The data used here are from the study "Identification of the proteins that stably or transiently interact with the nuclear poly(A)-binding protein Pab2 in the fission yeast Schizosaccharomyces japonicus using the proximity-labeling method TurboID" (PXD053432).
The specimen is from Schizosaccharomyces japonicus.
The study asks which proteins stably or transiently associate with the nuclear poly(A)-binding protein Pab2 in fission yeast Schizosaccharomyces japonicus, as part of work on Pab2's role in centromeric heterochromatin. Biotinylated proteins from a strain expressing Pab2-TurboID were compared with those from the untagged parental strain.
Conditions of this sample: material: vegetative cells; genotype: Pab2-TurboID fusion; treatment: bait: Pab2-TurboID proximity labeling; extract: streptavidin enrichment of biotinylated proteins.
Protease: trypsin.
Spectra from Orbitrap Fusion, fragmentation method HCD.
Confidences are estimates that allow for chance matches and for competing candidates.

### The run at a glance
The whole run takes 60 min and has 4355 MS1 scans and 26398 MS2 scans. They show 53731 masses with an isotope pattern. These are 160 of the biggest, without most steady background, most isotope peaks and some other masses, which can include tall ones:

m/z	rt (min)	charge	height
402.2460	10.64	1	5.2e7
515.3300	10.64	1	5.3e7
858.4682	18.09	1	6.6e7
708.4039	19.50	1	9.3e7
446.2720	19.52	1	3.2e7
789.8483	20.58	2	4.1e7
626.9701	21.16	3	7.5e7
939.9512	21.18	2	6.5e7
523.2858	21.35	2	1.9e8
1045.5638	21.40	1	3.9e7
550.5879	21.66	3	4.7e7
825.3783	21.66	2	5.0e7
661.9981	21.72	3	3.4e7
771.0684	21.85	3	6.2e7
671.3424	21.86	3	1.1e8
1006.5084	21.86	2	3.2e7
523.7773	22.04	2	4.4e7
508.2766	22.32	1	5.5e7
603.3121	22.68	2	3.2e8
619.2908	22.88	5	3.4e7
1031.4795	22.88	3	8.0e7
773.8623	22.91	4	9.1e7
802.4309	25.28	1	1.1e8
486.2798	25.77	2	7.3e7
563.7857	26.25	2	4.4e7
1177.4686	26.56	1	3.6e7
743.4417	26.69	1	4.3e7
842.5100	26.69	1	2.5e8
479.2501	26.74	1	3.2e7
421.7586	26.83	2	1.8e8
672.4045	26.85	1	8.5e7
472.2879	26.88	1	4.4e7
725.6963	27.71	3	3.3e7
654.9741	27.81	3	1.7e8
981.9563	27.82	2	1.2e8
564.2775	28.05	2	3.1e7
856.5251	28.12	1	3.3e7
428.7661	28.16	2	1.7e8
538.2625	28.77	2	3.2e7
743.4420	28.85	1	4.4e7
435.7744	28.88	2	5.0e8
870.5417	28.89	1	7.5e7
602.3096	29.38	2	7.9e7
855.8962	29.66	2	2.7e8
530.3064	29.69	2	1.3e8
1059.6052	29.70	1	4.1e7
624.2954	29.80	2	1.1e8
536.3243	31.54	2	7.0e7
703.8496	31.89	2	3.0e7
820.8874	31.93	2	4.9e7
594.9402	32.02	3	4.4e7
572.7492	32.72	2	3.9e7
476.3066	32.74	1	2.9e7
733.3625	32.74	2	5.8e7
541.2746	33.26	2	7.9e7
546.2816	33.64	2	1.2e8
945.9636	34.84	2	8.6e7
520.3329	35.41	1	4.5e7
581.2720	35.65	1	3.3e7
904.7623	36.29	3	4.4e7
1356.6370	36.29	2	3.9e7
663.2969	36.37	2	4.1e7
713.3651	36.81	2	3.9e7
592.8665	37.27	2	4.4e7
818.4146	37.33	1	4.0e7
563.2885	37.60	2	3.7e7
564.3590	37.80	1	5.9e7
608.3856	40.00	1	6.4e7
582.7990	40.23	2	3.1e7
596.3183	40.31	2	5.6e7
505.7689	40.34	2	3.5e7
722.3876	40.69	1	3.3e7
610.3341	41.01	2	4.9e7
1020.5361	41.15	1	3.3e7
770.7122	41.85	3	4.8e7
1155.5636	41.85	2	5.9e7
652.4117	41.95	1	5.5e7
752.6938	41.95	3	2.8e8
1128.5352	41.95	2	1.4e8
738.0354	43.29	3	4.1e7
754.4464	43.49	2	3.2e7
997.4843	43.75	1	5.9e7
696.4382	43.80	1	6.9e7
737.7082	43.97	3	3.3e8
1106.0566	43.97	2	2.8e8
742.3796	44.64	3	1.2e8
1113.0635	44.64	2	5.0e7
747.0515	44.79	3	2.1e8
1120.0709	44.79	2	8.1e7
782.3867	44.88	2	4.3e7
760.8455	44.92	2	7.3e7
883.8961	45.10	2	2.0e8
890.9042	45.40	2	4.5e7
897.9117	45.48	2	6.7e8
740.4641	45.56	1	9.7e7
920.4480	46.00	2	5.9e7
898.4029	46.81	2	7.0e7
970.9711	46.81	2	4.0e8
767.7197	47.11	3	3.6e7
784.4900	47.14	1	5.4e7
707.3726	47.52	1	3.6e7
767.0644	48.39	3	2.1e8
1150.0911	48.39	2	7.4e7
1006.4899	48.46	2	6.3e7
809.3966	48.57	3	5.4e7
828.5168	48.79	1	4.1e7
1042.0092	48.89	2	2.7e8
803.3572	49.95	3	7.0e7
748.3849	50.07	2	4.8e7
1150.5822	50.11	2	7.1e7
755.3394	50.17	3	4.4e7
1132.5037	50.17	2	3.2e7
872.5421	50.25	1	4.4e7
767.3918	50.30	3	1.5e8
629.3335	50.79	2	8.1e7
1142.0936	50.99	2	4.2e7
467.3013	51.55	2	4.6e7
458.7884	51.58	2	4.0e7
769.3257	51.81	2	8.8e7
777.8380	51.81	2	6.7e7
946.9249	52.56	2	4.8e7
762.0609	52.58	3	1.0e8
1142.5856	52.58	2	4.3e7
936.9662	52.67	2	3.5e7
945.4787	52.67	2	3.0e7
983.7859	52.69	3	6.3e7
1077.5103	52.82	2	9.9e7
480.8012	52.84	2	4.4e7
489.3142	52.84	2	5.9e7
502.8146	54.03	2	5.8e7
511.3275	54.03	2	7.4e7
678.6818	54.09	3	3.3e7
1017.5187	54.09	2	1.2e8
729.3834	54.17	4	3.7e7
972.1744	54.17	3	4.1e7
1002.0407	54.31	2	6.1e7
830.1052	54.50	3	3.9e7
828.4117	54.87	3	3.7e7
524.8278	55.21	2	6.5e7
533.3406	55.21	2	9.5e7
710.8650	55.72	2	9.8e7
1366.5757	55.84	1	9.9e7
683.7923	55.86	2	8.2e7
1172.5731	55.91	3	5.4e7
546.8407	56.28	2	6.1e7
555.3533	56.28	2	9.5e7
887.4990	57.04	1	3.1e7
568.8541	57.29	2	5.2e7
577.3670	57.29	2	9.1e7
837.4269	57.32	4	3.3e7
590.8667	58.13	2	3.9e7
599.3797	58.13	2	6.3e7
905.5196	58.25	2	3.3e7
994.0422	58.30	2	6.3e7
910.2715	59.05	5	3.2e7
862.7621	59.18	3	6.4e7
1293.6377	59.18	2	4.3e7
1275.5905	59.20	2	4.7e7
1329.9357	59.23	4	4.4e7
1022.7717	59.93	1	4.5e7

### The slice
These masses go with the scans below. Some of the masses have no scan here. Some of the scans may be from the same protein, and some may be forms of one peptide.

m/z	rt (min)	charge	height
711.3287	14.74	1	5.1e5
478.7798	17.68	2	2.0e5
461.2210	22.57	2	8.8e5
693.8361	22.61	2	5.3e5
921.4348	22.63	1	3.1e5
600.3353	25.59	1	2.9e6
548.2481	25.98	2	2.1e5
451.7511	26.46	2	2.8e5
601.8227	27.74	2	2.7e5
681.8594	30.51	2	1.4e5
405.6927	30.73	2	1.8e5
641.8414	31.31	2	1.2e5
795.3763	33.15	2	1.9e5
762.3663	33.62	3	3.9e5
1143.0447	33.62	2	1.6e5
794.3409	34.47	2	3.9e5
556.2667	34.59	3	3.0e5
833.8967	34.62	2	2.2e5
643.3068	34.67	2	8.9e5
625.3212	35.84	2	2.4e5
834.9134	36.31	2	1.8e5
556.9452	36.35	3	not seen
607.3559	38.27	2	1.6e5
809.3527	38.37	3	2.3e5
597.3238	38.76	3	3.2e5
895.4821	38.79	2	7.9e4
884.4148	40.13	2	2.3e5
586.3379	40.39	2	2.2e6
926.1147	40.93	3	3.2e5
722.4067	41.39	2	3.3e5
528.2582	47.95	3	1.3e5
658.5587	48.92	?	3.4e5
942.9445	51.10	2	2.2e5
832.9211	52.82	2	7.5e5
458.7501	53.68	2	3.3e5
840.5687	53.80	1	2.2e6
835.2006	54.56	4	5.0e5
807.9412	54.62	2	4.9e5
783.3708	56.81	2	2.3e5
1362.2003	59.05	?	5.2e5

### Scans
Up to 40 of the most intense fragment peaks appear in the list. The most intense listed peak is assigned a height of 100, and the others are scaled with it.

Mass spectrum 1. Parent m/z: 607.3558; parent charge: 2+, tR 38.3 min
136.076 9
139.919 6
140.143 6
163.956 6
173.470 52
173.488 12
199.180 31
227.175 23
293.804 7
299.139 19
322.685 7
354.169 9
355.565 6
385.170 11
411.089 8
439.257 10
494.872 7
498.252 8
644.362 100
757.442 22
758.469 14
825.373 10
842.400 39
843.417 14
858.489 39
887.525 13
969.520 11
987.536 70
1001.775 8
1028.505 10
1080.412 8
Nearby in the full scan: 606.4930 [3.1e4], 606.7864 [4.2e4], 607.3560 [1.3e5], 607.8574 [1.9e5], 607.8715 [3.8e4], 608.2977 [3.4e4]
Peak annotations: 644.362 y6, 322.685 y6²⁺, 757.442 y7, 858.489 y8, 987.536 y9, 227.175 b2, 969.520 y9-H2O, 439.257 b4-H2O, 199.180 a2, 385.170 int PASE, 498.252 int PASEI
Suggested sequence: LLETLPASEIK
Confidence: 90%

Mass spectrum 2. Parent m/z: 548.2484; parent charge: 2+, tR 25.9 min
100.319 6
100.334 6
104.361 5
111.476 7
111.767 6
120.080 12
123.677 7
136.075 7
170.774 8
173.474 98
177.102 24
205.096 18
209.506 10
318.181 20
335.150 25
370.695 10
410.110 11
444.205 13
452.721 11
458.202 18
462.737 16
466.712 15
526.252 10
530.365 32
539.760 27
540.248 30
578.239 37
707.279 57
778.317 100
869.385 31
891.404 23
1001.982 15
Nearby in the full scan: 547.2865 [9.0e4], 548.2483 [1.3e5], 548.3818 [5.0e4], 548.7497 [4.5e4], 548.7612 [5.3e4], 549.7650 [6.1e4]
Peak annotations: 335.150 y2, 578.239 y4, 707.279 y5, 778.317 y6, 891.404 y7, 205.096 b2, 318.181 b3, 177.102 a2, 120.080 F immonium
Suggested sequence: GFLAEQDC(+57.02)R
Confidence: 99%

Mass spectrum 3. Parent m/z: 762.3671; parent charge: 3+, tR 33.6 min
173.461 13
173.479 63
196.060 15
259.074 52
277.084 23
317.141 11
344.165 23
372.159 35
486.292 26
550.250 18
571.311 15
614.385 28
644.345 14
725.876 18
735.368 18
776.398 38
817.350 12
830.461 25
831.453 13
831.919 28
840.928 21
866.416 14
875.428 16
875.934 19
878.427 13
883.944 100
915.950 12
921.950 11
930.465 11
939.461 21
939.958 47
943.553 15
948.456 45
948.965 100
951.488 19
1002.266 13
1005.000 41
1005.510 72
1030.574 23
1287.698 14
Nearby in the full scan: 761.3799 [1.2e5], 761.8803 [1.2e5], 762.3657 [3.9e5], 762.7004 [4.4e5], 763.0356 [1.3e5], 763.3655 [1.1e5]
Peak annotations: 486.292 y4, 614.385 y5, 830.461 y7, 943.553 y8, 1030.574 y9, 1287.698 y11, 644.345 y11²⁺, 725.876 y12²⁺, 776.398 y13²⁺, 883.944 y15²⁺, 948.456 y16²⁺, 1005.000 y17²⁺, 277.084 b2, 571.311 y10-NH3²⁺, 831.919 y14-NH3²⁺, 875.428 y15-NH3²⁺, 939.461 y16-H2O²⁺, 939.958 y16-NH3²⁺, 259.074 b2-H2O, 372.159 b3-H2O, 817.350 b7-H2O, 875.934 y15-NH3²⁺ M+1, 948.965 y16²⁺ M+1
Suggested sequence: EM(+15.99)IESQTYEQSLTDKPLEK
Confidence: 99%

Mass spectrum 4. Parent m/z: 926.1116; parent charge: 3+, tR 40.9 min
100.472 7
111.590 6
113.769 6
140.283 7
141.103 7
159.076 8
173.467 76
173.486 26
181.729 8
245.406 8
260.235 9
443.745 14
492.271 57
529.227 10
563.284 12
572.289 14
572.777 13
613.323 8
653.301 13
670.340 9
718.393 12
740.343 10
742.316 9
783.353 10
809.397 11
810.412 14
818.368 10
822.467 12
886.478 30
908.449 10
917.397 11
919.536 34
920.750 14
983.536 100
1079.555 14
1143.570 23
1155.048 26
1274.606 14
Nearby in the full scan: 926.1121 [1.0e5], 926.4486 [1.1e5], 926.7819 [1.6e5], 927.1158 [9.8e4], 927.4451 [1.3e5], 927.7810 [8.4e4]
Peak annotations: 718.393 y6, 886.478 y8, 443.745 y8²⁺, 983.536 y9, 492.271 y9²⁺, 1143.570 y10, 572.289 y10²⁺, 159.076 b2, 919.536 y9-CH4SO, 563.284 y10-H2O²⁺, 653.301 int PAYHSP
Suggested sequence: SAAPAAPAYHSPYYSVC(+57.02)PPASPVLM(+15.99)R
Confidence: 60%

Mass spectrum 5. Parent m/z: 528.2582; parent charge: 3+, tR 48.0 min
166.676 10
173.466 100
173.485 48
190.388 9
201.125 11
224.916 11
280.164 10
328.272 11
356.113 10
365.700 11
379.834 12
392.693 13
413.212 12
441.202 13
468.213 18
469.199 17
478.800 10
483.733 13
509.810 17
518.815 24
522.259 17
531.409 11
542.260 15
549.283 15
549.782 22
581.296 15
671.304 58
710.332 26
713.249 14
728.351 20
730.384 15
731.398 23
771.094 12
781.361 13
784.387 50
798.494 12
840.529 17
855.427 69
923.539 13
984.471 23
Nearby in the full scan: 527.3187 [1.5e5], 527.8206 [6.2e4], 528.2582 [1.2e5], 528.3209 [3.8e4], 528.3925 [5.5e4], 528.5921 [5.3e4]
Peak annotations: 413.212 y3, 542.260 y4, 671.304 y5, 784.387 y6, 392.693 y6²⁺, 855.427 y7, 984.471 y8, 549.283 y9²⁺, 728.351 b6, 483.733 y8-H2O²⁺, 356.113 b3-NH3, 468.213 b4-H2O, 469.199 b4-NH3, 581.296 b5-H2O, 522.259 precursor-H2O³⁺
Suggested sequence: QEDILEALEEHEK
Confidence: 99%

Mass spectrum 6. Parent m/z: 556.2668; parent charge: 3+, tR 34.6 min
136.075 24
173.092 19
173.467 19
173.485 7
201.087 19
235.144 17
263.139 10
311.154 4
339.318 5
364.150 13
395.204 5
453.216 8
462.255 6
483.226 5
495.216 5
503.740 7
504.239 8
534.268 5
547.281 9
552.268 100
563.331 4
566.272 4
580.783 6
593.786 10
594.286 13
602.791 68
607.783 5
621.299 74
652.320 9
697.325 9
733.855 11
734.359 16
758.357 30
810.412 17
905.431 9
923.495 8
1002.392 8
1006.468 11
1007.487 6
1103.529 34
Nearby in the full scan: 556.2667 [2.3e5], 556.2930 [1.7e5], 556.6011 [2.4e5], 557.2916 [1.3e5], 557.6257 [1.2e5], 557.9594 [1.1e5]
Peak annotations: 395.204 y3, 621.299 y5, 311.154 y5²⁺, 758.357 y6, 905.431 y7, 453.216 y7²⁺, 1006.468 y8, 503.740 y8²⁺, 1103.529 y9, 552.268 y9²⁺, 602.791 y10²⁺, 652.320 y11²⁺, 733.855 y12²⁺, 201.087 b2, 364.150 b3, 593.786 y10-H2O²⁺, 173.092 a2, 235.144 int YV-CO, 263.139 int YV, 136.075 Y immonium, 504.239 y8²⁺ M+1, 594.286 y10-H2O²⁺ M+1, 734.359 y12²⁺ M+1
Suggested sequence: AEYVTPTFHPEYGR
Confidence: 99%

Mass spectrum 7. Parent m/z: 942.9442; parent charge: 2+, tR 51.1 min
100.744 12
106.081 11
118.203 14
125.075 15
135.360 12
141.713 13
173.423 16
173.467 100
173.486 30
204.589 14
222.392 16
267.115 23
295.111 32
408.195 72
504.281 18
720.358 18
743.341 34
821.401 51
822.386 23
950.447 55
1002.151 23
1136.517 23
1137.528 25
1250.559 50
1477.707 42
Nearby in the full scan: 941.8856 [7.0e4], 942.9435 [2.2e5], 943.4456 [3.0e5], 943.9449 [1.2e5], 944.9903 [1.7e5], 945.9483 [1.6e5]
Peak annotations: 504.281 y4, 720.358 y6, 821.401 y7, 950.447 y8, 1136.517 y9, 1250.559 y10, 1477.707 y13, 295.111 b2, 408.195 b3, 267.115 a2, 1137.528 y9 M+1
Suggested sequence: M(+15.99)FIGGLNWETTDESLR
Confidence: 99%

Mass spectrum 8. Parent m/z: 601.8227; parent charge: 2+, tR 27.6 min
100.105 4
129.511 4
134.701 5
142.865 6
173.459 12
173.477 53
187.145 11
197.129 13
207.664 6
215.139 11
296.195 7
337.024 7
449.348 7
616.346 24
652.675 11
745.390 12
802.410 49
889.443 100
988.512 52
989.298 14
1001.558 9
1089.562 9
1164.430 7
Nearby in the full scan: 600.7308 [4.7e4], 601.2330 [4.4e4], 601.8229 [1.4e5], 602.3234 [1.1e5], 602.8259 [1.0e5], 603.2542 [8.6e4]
Peak annotations: 616.346 y5, 745.390 y6, 802.410 y7, 889.443 y8, 988.512 y9, 1089.562 y10, 215.139 b2, 197.129 b2-H2O, 187.145 a2
Suggested sequence: LTVSGEVVNER
Confidence: 99%

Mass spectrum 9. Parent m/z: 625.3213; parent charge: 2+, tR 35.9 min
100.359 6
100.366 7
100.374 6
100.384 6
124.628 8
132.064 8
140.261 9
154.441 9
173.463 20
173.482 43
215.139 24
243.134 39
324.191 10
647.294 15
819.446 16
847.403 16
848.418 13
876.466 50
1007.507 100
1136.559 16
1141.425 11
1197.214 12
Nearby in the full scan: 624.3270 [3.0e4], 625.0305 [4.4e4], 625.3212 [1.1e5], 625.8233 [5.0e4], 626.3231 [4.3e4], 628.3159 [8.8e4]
Peak annotations: 819.446 y7, 876.466 y8, 1007.507 y9, 1136.559 y10, 243.134 b2, 215.139 a2
Suggested sequence: LEMGTETIIDK
Confidence: 90%

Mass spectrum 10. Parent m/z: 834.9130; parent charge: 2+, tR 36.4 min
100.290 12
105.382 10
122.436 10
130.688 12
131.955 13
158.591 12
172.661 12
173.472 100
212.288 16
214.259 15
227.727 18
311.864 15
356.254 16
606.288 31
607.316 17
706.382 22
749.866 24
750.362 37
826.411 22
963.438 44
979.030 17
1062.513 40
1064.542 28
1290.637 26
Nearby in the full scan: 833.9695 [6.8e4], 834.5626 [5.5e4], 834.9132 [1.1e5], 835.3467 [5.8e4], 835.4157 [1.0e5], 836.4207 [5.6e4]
Peak annotations: 606.288 y6, 963.438 y9, 1062.513 y10, 1290.637 y12, 749.866 y14²⁺, 607.316 b6, 706.382 b7, 826.411 precursor-NH3²⁺, 750.362 y14²⁺ M+1
Suggested sequence: LGHADLVEEVSSAGER
Confidence: 90%

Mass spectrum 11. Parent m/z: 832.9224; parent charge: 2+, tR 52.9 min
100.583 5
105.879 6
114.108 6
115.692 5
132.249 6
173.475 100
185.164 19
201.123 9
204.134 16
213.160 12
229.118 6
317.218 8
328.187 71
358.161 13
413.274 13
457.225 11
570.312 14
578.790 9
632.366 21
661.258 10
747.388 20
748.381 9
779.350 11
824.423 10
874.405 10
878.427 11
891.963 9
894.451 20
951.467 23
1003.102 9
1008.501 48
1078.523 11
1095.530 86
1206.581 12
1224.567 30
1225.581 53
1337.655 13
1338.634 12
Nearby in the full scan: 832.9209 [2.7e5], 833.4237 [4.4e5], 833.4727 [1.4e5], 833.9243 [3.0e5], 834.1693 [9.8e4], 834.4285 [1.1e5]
Peak annotations: 204.134 y2, 317.218 y3, 632.366 y6, 747.388 y7, 894.451 y8, 951.467 y9, 1008.501 y10, 1095.530 y11, 1224.567 y12, 1337.655 y13, 213.160 b2, 328.187 b3, 570.312 b5, 413.274 y4-NH3, 185.164 a2, 201.123 int LD-CO, 229.118 int LD, 358.161 int DLE
Suggested sequence: VLDLESGGFDSDLLGK
Confidence: 99%

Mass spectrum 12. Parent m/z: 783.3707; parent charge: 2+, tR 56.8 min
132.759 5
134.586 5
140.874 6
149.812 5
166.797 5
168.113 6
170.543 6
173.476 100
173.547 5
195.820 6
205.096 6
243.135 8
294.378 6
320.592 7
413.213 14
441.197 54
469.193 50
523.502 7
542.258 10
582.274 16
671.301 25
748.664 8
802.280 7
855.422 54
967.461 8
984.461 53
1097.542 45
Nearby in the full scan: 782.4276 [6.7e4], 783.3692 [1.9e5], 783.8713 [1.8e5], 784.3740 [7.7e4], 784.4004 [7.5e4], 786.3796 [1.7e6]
Compared with scan 5, the neutral mass is about 17.03 Da lighter. Shared peaks include that scan's y3, y4, y5, y7 and y8.
Peak annotations: 413.213 y3, 542.258 y4, 671.301 y5, 855.422 y7, 984.461 y8, 1097.542 y9, 469.193 b4, 582.274 b5, 441.197 a4, 243.135 int LE
Suggested sequence: (-17.03)-QEDILEALEEHEK
Confidence: 99%

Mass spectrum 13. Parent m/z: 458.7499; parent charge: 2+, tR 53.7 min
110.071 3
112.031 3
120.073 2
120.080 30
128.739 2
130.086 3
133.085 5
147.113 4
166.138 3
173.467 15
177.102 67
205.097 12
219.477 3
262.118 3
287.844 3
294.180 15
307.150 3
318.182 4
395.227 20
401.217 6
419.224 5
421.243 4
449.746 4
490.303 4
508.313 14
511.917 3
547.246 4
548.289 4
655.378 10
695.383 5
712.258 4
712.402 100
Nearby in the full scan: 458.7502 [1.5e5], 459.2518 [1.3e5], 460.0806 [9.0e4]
Peak annotations: 147.113 y1, 294.180 y2, 395.227 y3, 508.313 y4, 655.378 y5, 712.402 y6, 205.097 b2, 262.118 b3, 130.086 y1-NH3, 490.303 y4-H2O, 177.102 a2, 449.746 precursor-H2O²⁺, 318.182 int GFL, 120.080 F immonium
Suggested sequence: GFGFLTFK
Confidence: 99%

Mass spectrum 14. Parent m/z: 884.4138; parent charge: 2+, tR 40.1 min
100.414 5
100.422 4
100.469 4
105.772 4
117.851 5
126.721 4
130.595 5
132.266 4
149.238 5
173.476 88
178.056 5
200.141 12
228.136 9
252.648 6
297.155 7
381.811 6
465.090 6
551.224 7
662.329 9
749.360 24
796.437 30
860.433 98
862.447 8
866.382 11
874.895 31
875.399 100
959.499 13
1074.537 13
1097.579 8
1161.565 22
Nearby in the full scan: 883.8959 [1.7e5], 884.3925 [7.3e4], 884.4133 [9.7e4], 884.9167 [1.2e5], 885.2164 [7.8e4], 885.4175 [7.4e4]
Peak annotations: 551.224 y4, 860.433 y7, 959.499 y8, 1074.537 y9, 1161.565 y10, 228.136 b2, 796.437 y7-CH4SO, 297.155 b3-H2O, 200.141 a2, 875.399 precursor-H2O²⁺
Suggested sequence: NLSEYSDVPLVM(+15.99)NDR
Confidence: 90%

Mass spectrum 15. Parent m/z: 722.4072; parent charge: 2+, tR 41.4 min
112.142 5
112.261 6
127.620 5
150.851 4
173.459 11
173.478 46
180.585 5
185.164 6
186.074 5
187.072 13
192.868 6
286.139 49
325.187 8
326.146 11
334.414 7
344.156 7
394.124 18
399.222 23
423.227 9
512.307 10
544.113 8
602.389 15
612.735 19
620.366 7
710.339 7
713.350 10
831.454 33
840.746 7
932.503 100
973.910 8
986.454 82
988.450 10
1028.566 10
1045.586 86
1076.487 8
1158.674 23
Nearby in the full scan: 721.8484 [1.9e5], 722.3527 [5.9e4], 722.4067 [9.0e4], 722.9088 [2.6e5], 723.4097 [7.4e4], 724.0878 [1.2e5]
Peak annotations: 602.389 y6, 831.454 y8, 932.503 y9, 1045.586 y10, 1158.674 y11, 187.072 b2, 286.139 b3, 399.222 b4, 512.307 b5, 1028.566 y10-NH3, 620.366 y12-H2O²⁺
Suggested sequence: GEVILTNDGATILK
Confidence: 90%

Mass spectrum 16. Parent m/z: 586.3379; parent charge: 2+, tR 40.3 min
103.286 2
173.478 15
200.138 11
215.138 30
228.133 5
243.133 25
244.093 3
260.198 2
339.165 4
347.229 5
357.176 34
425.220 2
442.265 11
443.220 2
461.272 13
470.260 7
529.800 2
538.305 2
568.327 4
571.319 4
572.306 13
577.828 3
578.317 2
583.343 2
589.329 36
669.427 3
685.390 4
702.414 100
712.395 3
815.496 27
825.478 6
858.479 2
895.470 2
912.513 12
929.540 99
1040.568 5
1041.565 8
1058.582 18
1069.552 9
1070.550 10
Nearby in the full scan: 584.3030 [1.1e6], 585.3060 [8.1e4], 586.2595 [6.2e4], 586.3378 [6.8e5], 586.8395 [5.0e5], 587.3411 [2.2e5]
Peak annotations: 260.198 y2, 347.229 y3, 461.272 y4, 589.329 y5, 702.414 y6, 815.496 y7, 929.540 y8, 1058.582 y9, 529.800 y9²⁺, 243.133 b2, 357.176 b3, 470.260 b4, 583.343 b5, 571.319 y5-H2O, 572.306 y5-NH3, 685.390 y6-NH3, 912.513 y8-NH3, 1040.568 y9-H2O, 1041.565 y9-NH3, 339.165 b3-H2O, 215.138 a2, 442.265 a4, 577.828 precursor-NH3²⁺, 200.138 int NI-CO, 228.133 int NI, 244.093 int EN
Suggested sequence: LENILQNSLK
Confidence: 99%

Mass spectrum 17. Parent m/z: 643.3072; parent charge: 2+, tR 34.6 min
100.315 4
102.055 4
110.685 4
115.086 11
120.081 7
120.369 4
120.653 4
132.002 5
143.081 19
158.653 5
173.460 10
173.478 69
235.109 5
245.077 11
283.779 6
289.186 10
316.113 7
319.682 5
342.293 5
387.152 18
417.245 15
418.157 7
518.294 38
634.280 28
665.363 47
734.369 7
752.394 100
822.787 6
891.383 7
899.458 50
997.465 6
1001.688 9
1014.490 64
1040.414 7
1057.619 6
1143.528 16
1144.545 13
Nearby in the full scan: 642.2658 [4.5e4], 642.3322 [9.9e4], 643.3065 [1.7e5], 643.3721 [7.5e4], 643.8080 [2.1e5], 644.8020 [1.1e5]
Peak annotations: 289.186 y3, 417.245 y5, 518.294 y6, 665.363 y7, 752.394 y8, 899.458 y9, 1014.490 y10, 1143.528 y11, 143.081 b2, 387.152 b4, 997.465 y10-NH3, 115.086 a2, 235.109 int FS, 245.077 int ED, 316.113 int AED, 102.055 E immonium, 120.081 F immonium
Suggested sequence: AAEDFSFTGAAAK
Confidence: 99%

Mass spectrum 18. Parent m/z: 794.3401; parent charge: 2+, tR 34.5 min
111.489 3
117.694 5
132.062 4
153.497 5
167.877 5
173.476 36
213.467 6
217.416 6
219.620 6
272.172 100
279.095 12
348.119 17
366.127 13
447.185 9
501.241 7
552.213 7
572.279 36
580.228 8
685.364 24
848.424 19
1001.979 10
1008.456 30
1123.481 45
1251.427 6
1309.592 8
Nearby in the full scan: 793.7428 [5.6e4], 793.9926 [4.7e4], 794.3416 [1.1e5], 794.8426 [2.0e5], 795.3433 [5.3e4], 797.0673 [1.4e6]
Peak annotations: 272.172 y2, 501.241 y4, 572.279 y5, 685.364 y6, 848.424 y7, 1008.456 y8, 1123.481 y9, 1309.592 y11, 279.095 b2, 366.127 b3, 580.228 b5, 348.119 b3-H2O, 447.185 b4-H2O, 552.213 int DC(+57.02)YI
Suggested sequence: YDSVDC(+57.02)YIANDPR
Confidence: 99%

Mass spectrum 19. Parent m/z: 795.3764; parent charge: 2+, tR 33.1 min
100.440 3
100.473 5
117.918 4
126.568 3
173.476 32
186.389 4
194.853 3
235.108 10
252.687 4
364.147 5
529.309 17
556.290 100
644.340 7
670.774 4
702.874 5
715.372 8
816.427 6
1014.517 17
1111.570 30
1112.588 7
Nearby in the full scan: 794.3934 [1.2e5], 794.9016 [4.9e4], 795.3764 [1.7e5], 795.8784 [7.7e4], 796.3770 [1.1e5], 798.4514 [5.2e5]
Peak annotations: 529.309 y5, 644.340 y6, 715.372 y7, 816.427 y8, 1014.517 y10, 1111.570 y11, 556.290 y11²⁺, 364.147 b3, 235.108 a2
Suggested sequence: DFTDPPTTAN(+0.98)GPISR
Confidence: 99%

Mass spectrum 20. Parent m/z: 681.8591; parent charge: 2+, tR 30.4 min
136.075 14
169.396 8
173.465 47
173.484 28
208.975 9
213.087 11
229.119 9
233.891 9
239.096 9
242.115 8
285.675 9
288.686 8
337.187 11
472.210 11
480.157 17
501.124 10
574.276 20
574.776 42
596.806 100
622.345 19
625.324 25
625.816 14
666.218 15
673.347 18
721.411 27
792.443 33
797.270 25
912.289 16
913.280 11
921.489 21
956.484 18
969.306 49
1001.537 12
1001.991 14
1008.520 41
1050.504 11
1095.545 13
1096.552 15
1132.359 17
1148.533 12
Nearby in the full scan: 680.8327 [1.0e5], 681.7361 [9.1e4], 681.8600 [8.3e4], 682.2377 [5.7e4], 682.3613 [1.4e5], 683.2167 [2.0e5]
Peak annotations: 622.345 y6, 721.411 y7, 792.443 y8, 921.489 y9, 1008.520 y10, 1095.545 y11, 596.806 y12²⁺, 625.324 y13²⁺, 337.187 b4-H2O, 673.347 precursor-NH3²⁺, 242.115 int GPS, 1096.552 y11 M+1
Suggested sequence: LGPSSEAVSSLSTK
Confidence: 99%

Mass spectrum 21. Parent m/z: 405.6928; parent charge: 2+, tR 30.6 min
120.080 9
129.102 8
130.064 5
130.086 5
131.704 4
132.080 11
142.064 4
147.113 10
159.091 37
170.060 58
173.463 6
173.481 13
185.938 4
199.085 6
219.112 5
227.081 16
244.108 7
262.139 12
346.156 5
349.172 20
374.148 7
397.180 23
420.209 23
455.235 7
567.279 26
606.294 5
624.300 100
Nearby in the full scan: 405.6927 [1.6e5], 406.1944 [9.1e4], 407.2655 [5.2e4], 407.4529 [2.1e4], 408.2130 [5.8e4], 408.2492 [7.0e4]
Peak annotations: 147.113 y1, 262.139 y2, 349.172 y3, 420.209 y4, 567.279 y5, 624.300 y6, 244.108 b2, 129.102 y1-H2O, 130.086 y1-NH3, 606.294 y6-H2O, 397.180 precursor-NH3²⁺, 219.112 int FA, 120.080 F immonium, 159.091 W immonium
Suggested sequence: WGFASDK
Confidence: 99%

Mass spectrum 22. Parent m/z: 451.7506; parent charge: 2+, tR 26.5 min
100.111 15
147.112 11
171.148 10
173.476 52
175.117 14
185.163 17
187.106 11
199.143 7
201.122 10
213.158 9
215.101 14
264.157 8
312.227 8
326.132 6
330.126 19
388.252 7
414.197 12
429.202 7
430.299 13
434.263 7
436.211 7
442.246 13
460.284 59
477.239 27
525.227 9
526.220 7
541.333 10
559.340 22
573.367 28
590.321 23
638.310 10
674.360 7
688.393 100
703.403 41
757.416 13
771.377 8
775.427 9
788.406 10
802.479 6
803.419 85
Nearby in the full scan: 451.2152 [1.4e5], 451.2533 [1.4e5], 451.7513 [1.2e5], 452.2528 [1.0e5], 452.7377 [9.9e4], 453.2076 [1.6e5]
Peak annotations: 175.117 y1, 460.284 y4, 573.367 y5, 688.393 y6, 803.419 y7, 215.101 b2, 330.126 b3, 187.106 a2
Suggested sequence: VDDITLAR
Confidence: 99%

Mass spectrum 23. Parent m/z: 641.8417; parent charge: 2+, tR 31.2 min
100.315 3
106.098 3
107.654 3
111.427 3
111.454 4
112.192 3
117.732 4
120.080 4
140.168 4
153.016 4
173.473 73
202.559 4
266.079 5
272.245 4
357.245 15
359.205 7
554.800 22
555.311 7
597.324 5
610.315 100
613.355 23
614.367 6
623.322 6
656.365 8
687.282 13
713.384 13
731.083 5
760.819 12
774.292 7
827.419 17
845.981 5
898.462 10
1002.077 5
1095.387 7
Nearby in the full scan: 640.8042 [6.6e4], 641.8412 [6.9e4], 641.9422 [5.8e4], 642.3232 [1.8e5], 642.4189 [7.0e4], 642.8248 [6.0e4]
Peak annotations: 656.365 y6, 713.384 y7, 827.419 y8, 898.462 y9, 554.800 y11²⁺
Suggested sequence: SSPLANGPSLPSR
Confidence: 90%

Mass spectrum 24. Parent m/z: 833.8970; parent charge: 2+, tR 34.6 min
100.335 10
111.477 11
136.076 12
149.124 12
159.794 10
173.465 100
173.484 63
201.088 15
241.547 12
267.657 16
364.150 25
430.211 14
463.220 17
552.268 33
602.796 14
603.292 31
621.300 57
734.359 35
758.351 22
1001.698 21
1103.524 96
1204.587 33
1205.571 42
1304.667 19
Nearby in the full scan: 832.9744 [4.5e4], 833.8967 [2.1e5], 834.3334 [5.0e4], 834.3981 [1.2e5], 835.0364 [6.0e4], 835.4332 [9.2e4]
Same neutral mass as scan 6, in a different charge state and at about the same time. Shared peaks include scan 6's b2, b3, y5, y6, y9, y9²⁺ and y10²⁺.
Peak annotations: 621.300 y5, 758.351 y6, 1103.524 y9, 552.268 y9²⁺, 1204.587 y10, 602.796 y10²⁺, 201.088 b2, 364.150 b3, 463.220 b4, 603.292 y5-H2O, 136.076 Y immonium
Suggested sequence: AEYVTPTFHPEYGR
Confidence: 90%

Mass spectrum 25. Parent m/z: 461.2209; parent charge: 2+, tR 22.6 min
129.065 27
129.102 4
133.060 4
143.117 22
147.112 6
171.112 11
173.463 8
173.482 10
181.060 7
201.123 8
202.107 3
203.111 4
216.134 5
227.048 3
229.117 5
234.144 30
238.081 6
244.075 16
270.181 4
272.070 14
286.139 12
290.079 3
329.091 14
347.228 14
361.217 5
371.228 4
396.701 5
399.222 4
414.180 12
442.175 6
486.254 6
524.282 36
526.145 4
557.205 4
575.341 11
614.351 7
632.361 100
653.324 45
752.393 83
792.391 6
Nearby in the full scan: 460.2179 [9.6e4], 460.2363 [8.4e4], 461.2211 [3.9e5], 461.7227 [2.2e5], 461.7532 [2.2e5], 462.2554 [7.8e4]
Peak annotations: 147.112 y1, 234.144 y2, 347.228 y3, 575.341 y5, 632.361 y6, 792.391 y7, 396.701 y7²⁺, 290.079 b2, 129.102 y1-H2O, 216.134 y2-H2O, 614.351 y6-H2O, 272.070 b2-H2O, 329.091 b3-H2O, 442.175 b4-H2O, 557.205 b5-H2O, 286.139 int GID, 399.222 int GIDL
Suggested sequence: EC(+57.02)GIDLSK
Confidence: 99%

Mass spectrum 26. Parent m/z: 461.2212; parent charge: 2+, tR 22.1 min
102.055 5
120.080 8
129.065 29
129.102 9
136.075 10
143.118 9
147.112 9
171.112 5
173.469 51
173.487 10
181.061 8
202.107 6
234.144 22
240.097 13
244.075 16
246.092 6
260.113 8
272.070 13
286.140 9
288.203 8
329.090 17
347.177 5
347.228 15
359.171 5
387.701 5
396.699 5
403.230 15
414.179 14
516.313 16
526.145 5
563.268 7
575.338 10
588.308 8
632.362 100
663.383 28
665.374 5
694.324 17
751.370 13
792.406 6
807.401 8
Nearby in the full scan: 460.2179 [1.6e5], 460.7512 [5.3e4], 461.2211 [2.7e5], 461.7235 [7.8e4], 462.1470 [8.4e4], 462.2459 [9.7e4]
The same precursor as scan 25. Shared peaks include that scan's y1, y2, y3, y5, y6 and y7²⁺.
Peak annotations: 147.112 y1, 234.144 y2, 347.228 y3, 575.338 y5, 632.362 y6, 396.699 y7²⁺, 129.102 y1-H2O, 272.070 b2-H2O, 329.090 b3-H2O, 102.055 a1, 286.140 int GID
Suggested sequence: EC(+57.02)GIDLSK
Confidence: 99%

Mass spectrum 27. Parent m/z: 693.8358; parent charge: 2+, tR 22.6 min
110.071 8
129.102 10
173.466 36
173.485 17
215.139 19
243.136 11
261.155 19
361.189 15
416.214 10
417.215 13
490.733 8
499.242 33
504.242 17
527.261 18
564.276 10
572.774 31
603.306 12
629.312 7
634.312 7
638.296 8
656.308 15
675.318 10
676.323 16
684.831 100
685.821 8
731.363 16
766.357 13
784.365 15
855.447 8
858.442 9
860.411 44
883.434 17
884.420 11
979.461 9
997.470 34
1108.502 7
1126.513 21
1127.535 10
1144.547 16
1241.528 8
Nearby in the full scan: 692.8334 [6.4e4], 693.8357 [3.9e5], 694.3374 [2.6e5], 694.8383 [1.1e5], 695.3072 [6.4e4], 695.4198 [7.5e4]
Peak annotations: 261.155 y2, 504.242 y4, 603.306 y5, 731.363 y6, 860.411 y7, 1144.547 y9, 572.774 y9²⁺, 629.312 y10²⁺, 243.136 b2, 527.261 b4, 656.308 b5, 784.365 b6, 883.434 b7, 997.470 b8, 499.242 b8²⁺, 1126.513 b9, 129.102 y1-H2O, 638.296 b5-H2O, 766.357 b6-H2O, 979.461 b8-H2O, 490.733 b8-NH3²⁺, 1108.502 b9-H2O, 215.139 a2, 684.831 precursor-H2O²⁺, 110.071 H immonium
Suggested sequence: ELFHEQVNENK
Confidence: 99%

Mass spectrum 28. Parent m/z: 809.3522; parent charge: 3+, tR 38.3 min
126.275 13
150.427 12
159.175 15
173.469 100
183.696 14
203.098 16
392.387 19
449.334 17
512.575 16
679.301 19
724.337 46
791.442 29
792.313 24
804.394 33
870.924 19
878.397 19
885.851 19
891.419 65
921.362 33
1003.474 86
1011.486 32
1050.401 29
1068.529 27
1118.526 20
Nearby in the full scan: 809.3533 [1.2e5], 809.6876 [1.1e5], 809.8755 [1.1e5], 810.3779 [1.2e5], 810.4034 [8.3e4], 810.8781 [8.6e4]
Peak annotations: 804.394 y6, 891.419 y7, 1118.526 y9, 792.313 b6, 921.362 b7, 1050.401 b8
Suggested sequence: RFDDEEEEQENLSWEDQVK isolated at M+1
Confidence: 90%

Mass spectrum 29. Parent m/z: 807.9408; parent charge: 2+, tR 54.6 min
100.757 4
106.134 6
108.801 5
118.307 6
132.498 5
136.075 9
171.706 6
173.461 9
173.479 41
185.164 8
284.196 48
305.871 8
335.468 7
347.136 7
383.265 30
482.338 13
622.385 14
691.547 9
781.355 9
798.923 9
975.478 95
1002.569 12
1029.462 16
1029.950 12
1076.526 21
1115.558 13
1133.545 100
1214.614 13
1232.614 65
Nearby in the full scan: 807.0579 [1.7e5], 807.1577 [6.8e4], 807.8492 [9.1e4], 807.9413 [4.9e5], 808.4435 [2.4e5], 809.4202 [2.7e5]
Peak annotations: 975.478 y8, 1076.526 y9, 1133.545 y10, 1232.614 y11, 284.196 b3, 383.265 b4, 482.338 b5, 1214.614 y11-H2O, 622.385 b7-H2O
Suggested sequence: GLLVVGTPLSWEESK
Confidence: 90%

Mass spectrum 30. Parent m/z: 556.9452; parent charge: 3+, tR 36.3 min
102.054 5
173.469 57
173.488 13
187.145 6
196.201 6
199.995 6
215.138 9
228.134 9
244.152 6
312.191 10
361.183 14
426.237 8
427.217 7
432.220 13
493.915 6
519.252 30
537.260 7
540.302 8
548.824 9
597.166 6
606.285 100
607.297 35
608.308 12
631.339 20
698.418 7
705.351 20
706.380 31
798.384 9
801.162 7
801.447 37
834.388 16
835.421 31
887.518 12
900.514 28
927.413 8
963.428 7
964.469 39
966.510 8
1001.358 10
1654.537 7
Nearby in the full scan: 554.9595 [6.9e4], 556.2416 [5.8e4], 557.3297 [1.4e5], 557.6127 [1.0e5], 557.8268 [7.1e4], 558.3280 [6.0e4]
Same neutral mass as scan 10, at another charge and at about the same time. The peaks in common include that scan's b7, y6 and y9.
Peak annotations: 361.183 y3, 432.220 y4, 519.252 y5, 606.285 y6, 705.351 y7, 834.388 y8, 963.428 y9, 706.380 b7, 835.421 b8, 964.469 b9, 102.054 E immonium
Suggested sequence: LGHADLVEEVSSAGER
Confidence: 90%

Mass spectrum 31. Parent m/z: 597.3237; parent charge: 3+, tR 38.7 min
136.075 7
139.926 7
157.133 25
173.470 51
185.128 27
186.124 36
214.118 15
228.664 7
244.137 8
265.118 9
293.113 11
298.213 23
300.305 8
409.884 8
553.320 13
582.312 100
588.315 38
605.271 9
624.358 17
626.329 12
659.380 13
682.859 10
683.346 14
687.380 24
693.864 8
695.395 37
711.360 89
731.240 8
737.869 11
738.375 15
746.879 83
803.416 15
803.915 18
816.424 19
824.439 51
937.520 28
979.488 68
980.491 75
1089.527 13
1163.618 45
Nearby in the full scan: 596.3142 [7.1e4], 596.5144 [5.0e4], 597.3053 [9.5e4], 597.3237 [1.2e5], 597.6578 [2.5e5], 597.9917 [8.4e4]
Peak annotations: 553.320 y4, 624.358 y5, 695.395 y6, 824.439 y7, 937.520 y8, 1163.618 y10, 582.312 y10²⁺, 711.360 y14²⁺, 746.879 y15²⁺, 803.416 y16²⁺, 185.128 b2, 298.213 b3, 737.869 y15-H2O²⁺, 157.133 a2, 738.375 y15-H2O²⁺ M+1, 803.915 y16²⁺ M+1
Suggested sequence: ALIAGGGSPEIEAAQHLR
Confidence: 99%

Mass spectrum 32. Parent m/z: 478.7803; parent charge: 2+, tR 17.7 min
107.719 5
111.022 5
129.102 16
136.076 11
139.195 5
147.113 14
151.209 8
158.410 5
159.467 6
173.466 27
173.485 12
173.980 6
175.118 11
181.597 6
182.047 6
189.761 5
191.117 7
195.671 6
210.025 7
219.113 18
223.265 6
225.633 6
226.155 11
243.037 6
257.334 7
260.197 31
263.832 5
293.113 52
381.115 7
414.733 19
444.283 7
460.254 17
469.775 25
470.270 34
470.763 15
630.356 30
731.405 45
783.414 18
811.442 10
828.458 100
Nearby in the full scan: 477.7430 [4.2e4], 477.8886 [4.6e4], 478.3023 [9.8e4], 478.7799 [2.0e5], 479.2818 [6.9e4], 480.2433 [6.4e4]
Peak annotations: 175.118 y1, 460.254 y4, 630.356 y6, 731.405 y7, 828.458 y8, 414.733 y8²⁺, 226.155 b2, 469.775 precursor-H2O²⁺, 470.270 precursor-NH3²⁺
Suggested sequence: KPTGLGIDR
Confidence: 99%

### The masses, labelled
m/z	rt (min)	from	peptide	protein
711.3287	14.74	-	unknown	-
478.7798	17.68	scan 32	KPTGLGIDR	hcs1
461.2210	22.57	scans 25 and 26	EC(+57.02)GIDLSK	srp40
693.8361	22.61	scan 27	ELFHEQVNENK	gcs1
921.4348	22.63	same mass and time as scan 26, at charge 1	EC(+57.02)GIDLSK	srp40
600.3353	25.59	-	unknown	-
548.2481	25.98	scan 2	GFLAEQDC(+57.02)R	gcs1
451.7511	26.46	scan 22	VDDITLAR	cct4
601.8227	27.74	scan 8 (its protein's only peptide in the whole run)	LTVSGEVVNER	Hsp16-like protein (B6K549) (rests on one peptide)
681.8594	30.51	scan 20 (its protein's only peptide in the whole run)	LGPSSEAVSSLSTK	Uncharacterized protein (B6JVH9) (rests on one peptide)
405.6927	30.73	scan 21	WGFASDK	srp40
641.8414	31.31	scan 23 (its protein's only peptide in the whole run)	SSPLANGPSLPSR	ucp8 (rests on one peptide)
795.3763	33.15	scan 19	DFTDPPTTAN(+0.98)GPISR	gcs1
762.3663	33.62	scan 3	EM(+15.99)IESQTYEQSLTDKPLEK	hcs1
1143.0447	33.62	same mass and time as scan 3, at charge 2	EM(+15.99)IESQTYEQSLTDKPLEK	hcs1
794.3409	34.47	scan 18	YDSVDC(+57.02)YIANDPR	gcs1
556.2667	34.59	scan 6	AEYVTPTFHPEYGR	gcs1
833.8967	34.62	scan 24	AEYVTPTFHPEYGR	gcs1
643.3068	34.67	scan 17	AAEDFSFTGAAAK	tif310
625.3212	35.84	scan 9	LEMGTETIIDK	hcs1
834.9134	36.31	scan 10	LGHADLVEEVSSAGER	cct4
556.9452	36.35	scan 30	LGHADLVEEVSSAGER	cct4
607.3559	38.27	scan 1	LLETLPASEIK	tif310
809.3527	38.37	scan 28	RFDDEEEEQENLSWEDQVK isolated at M+1	tif310
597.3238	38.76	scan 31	ALIAGGGSPEIEAAQHLR	cct4
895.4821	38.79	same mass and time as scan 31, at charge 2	ALIAGGGSPEIEAAQHLR	cct4
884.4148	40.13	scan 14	NLSEYSDVPLVM(+15.99)NDR	gcs1
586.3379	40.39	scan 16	LENILQNSLK	srp40
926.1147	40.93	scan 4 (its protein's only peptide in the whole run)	SAAPAAPAYHSPYYSVC(+57.02)PPASPVLM(+15.99)R (uncertain)	hhp2, if the peptide is right (rests on one peptide)
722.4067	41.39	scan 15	GEVILTNDGATILK	cct4
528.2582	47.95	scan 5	QEDILEALEEHEK	gcs1
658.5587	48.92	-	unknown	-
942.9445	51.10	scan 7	M(+15.99)FIGGLNWETTDESLR	msi2
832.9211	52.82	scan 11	VLDLESGGFDSDLLGK	gcs1
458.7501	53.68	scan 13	GFGFLTFK	msi2
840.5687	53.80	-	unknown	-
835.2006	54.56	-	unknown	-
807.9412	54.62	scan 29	GLLVVGTPLSWEESK	gcs1
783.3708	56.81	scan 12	(-17.03)-QEDILEALEEHEK	gcs1
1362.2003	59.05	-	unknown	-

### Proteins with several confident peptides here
- Scans 1, 17 and 28: 3 peptides of Eukaryotic translation initiation factor 3 30 kDa subunit (tif310, B6K824). These scans cover residues 13-25, 34-52 and 179-189 of its 271 residues.
- Scans 2, 5, 6, 11, 12, 14, 18, 19, 24, 27 and 29: 9 peptides of Glutamate--cysteine ligase (gcs1, B6JX60). These scans cover residues 2-16, 71-83, 110-120, 130-143, 198-212, 338-346, 370-397 and 642-657 of its 660 residues.
- Scans 3, 9 and 32: 3 peptides of Hydroxymethylglutaryl-CoA synthase (hcs1, B6K6Z8). These scans cover residues 85-95, 240-248 and 288-306 of its 452 residues.
- Scans 7 and 13: 2 peptides of mRNA cleavage factor complex subunit (msi2, B6K584). These scans cover residues 122-137 and 162-169 of its 320 residues.
- Scans 10, 15, 22, 30 and 31: 4 peptides of T-complex protein 1 subunit delta (cct4, B6K5Z6). These scans cover residues 53-66, 345-360, 408-425 and 520-527 of its 527 residues.
- Scans 16, 21, 25 and 26: 3 peptides of Nucleocytoplasmic transport chaperone Srp40 (srp40, B6JZT5). These scans cover residues 29-36, 43-52 and 333-339 of its 394 residues.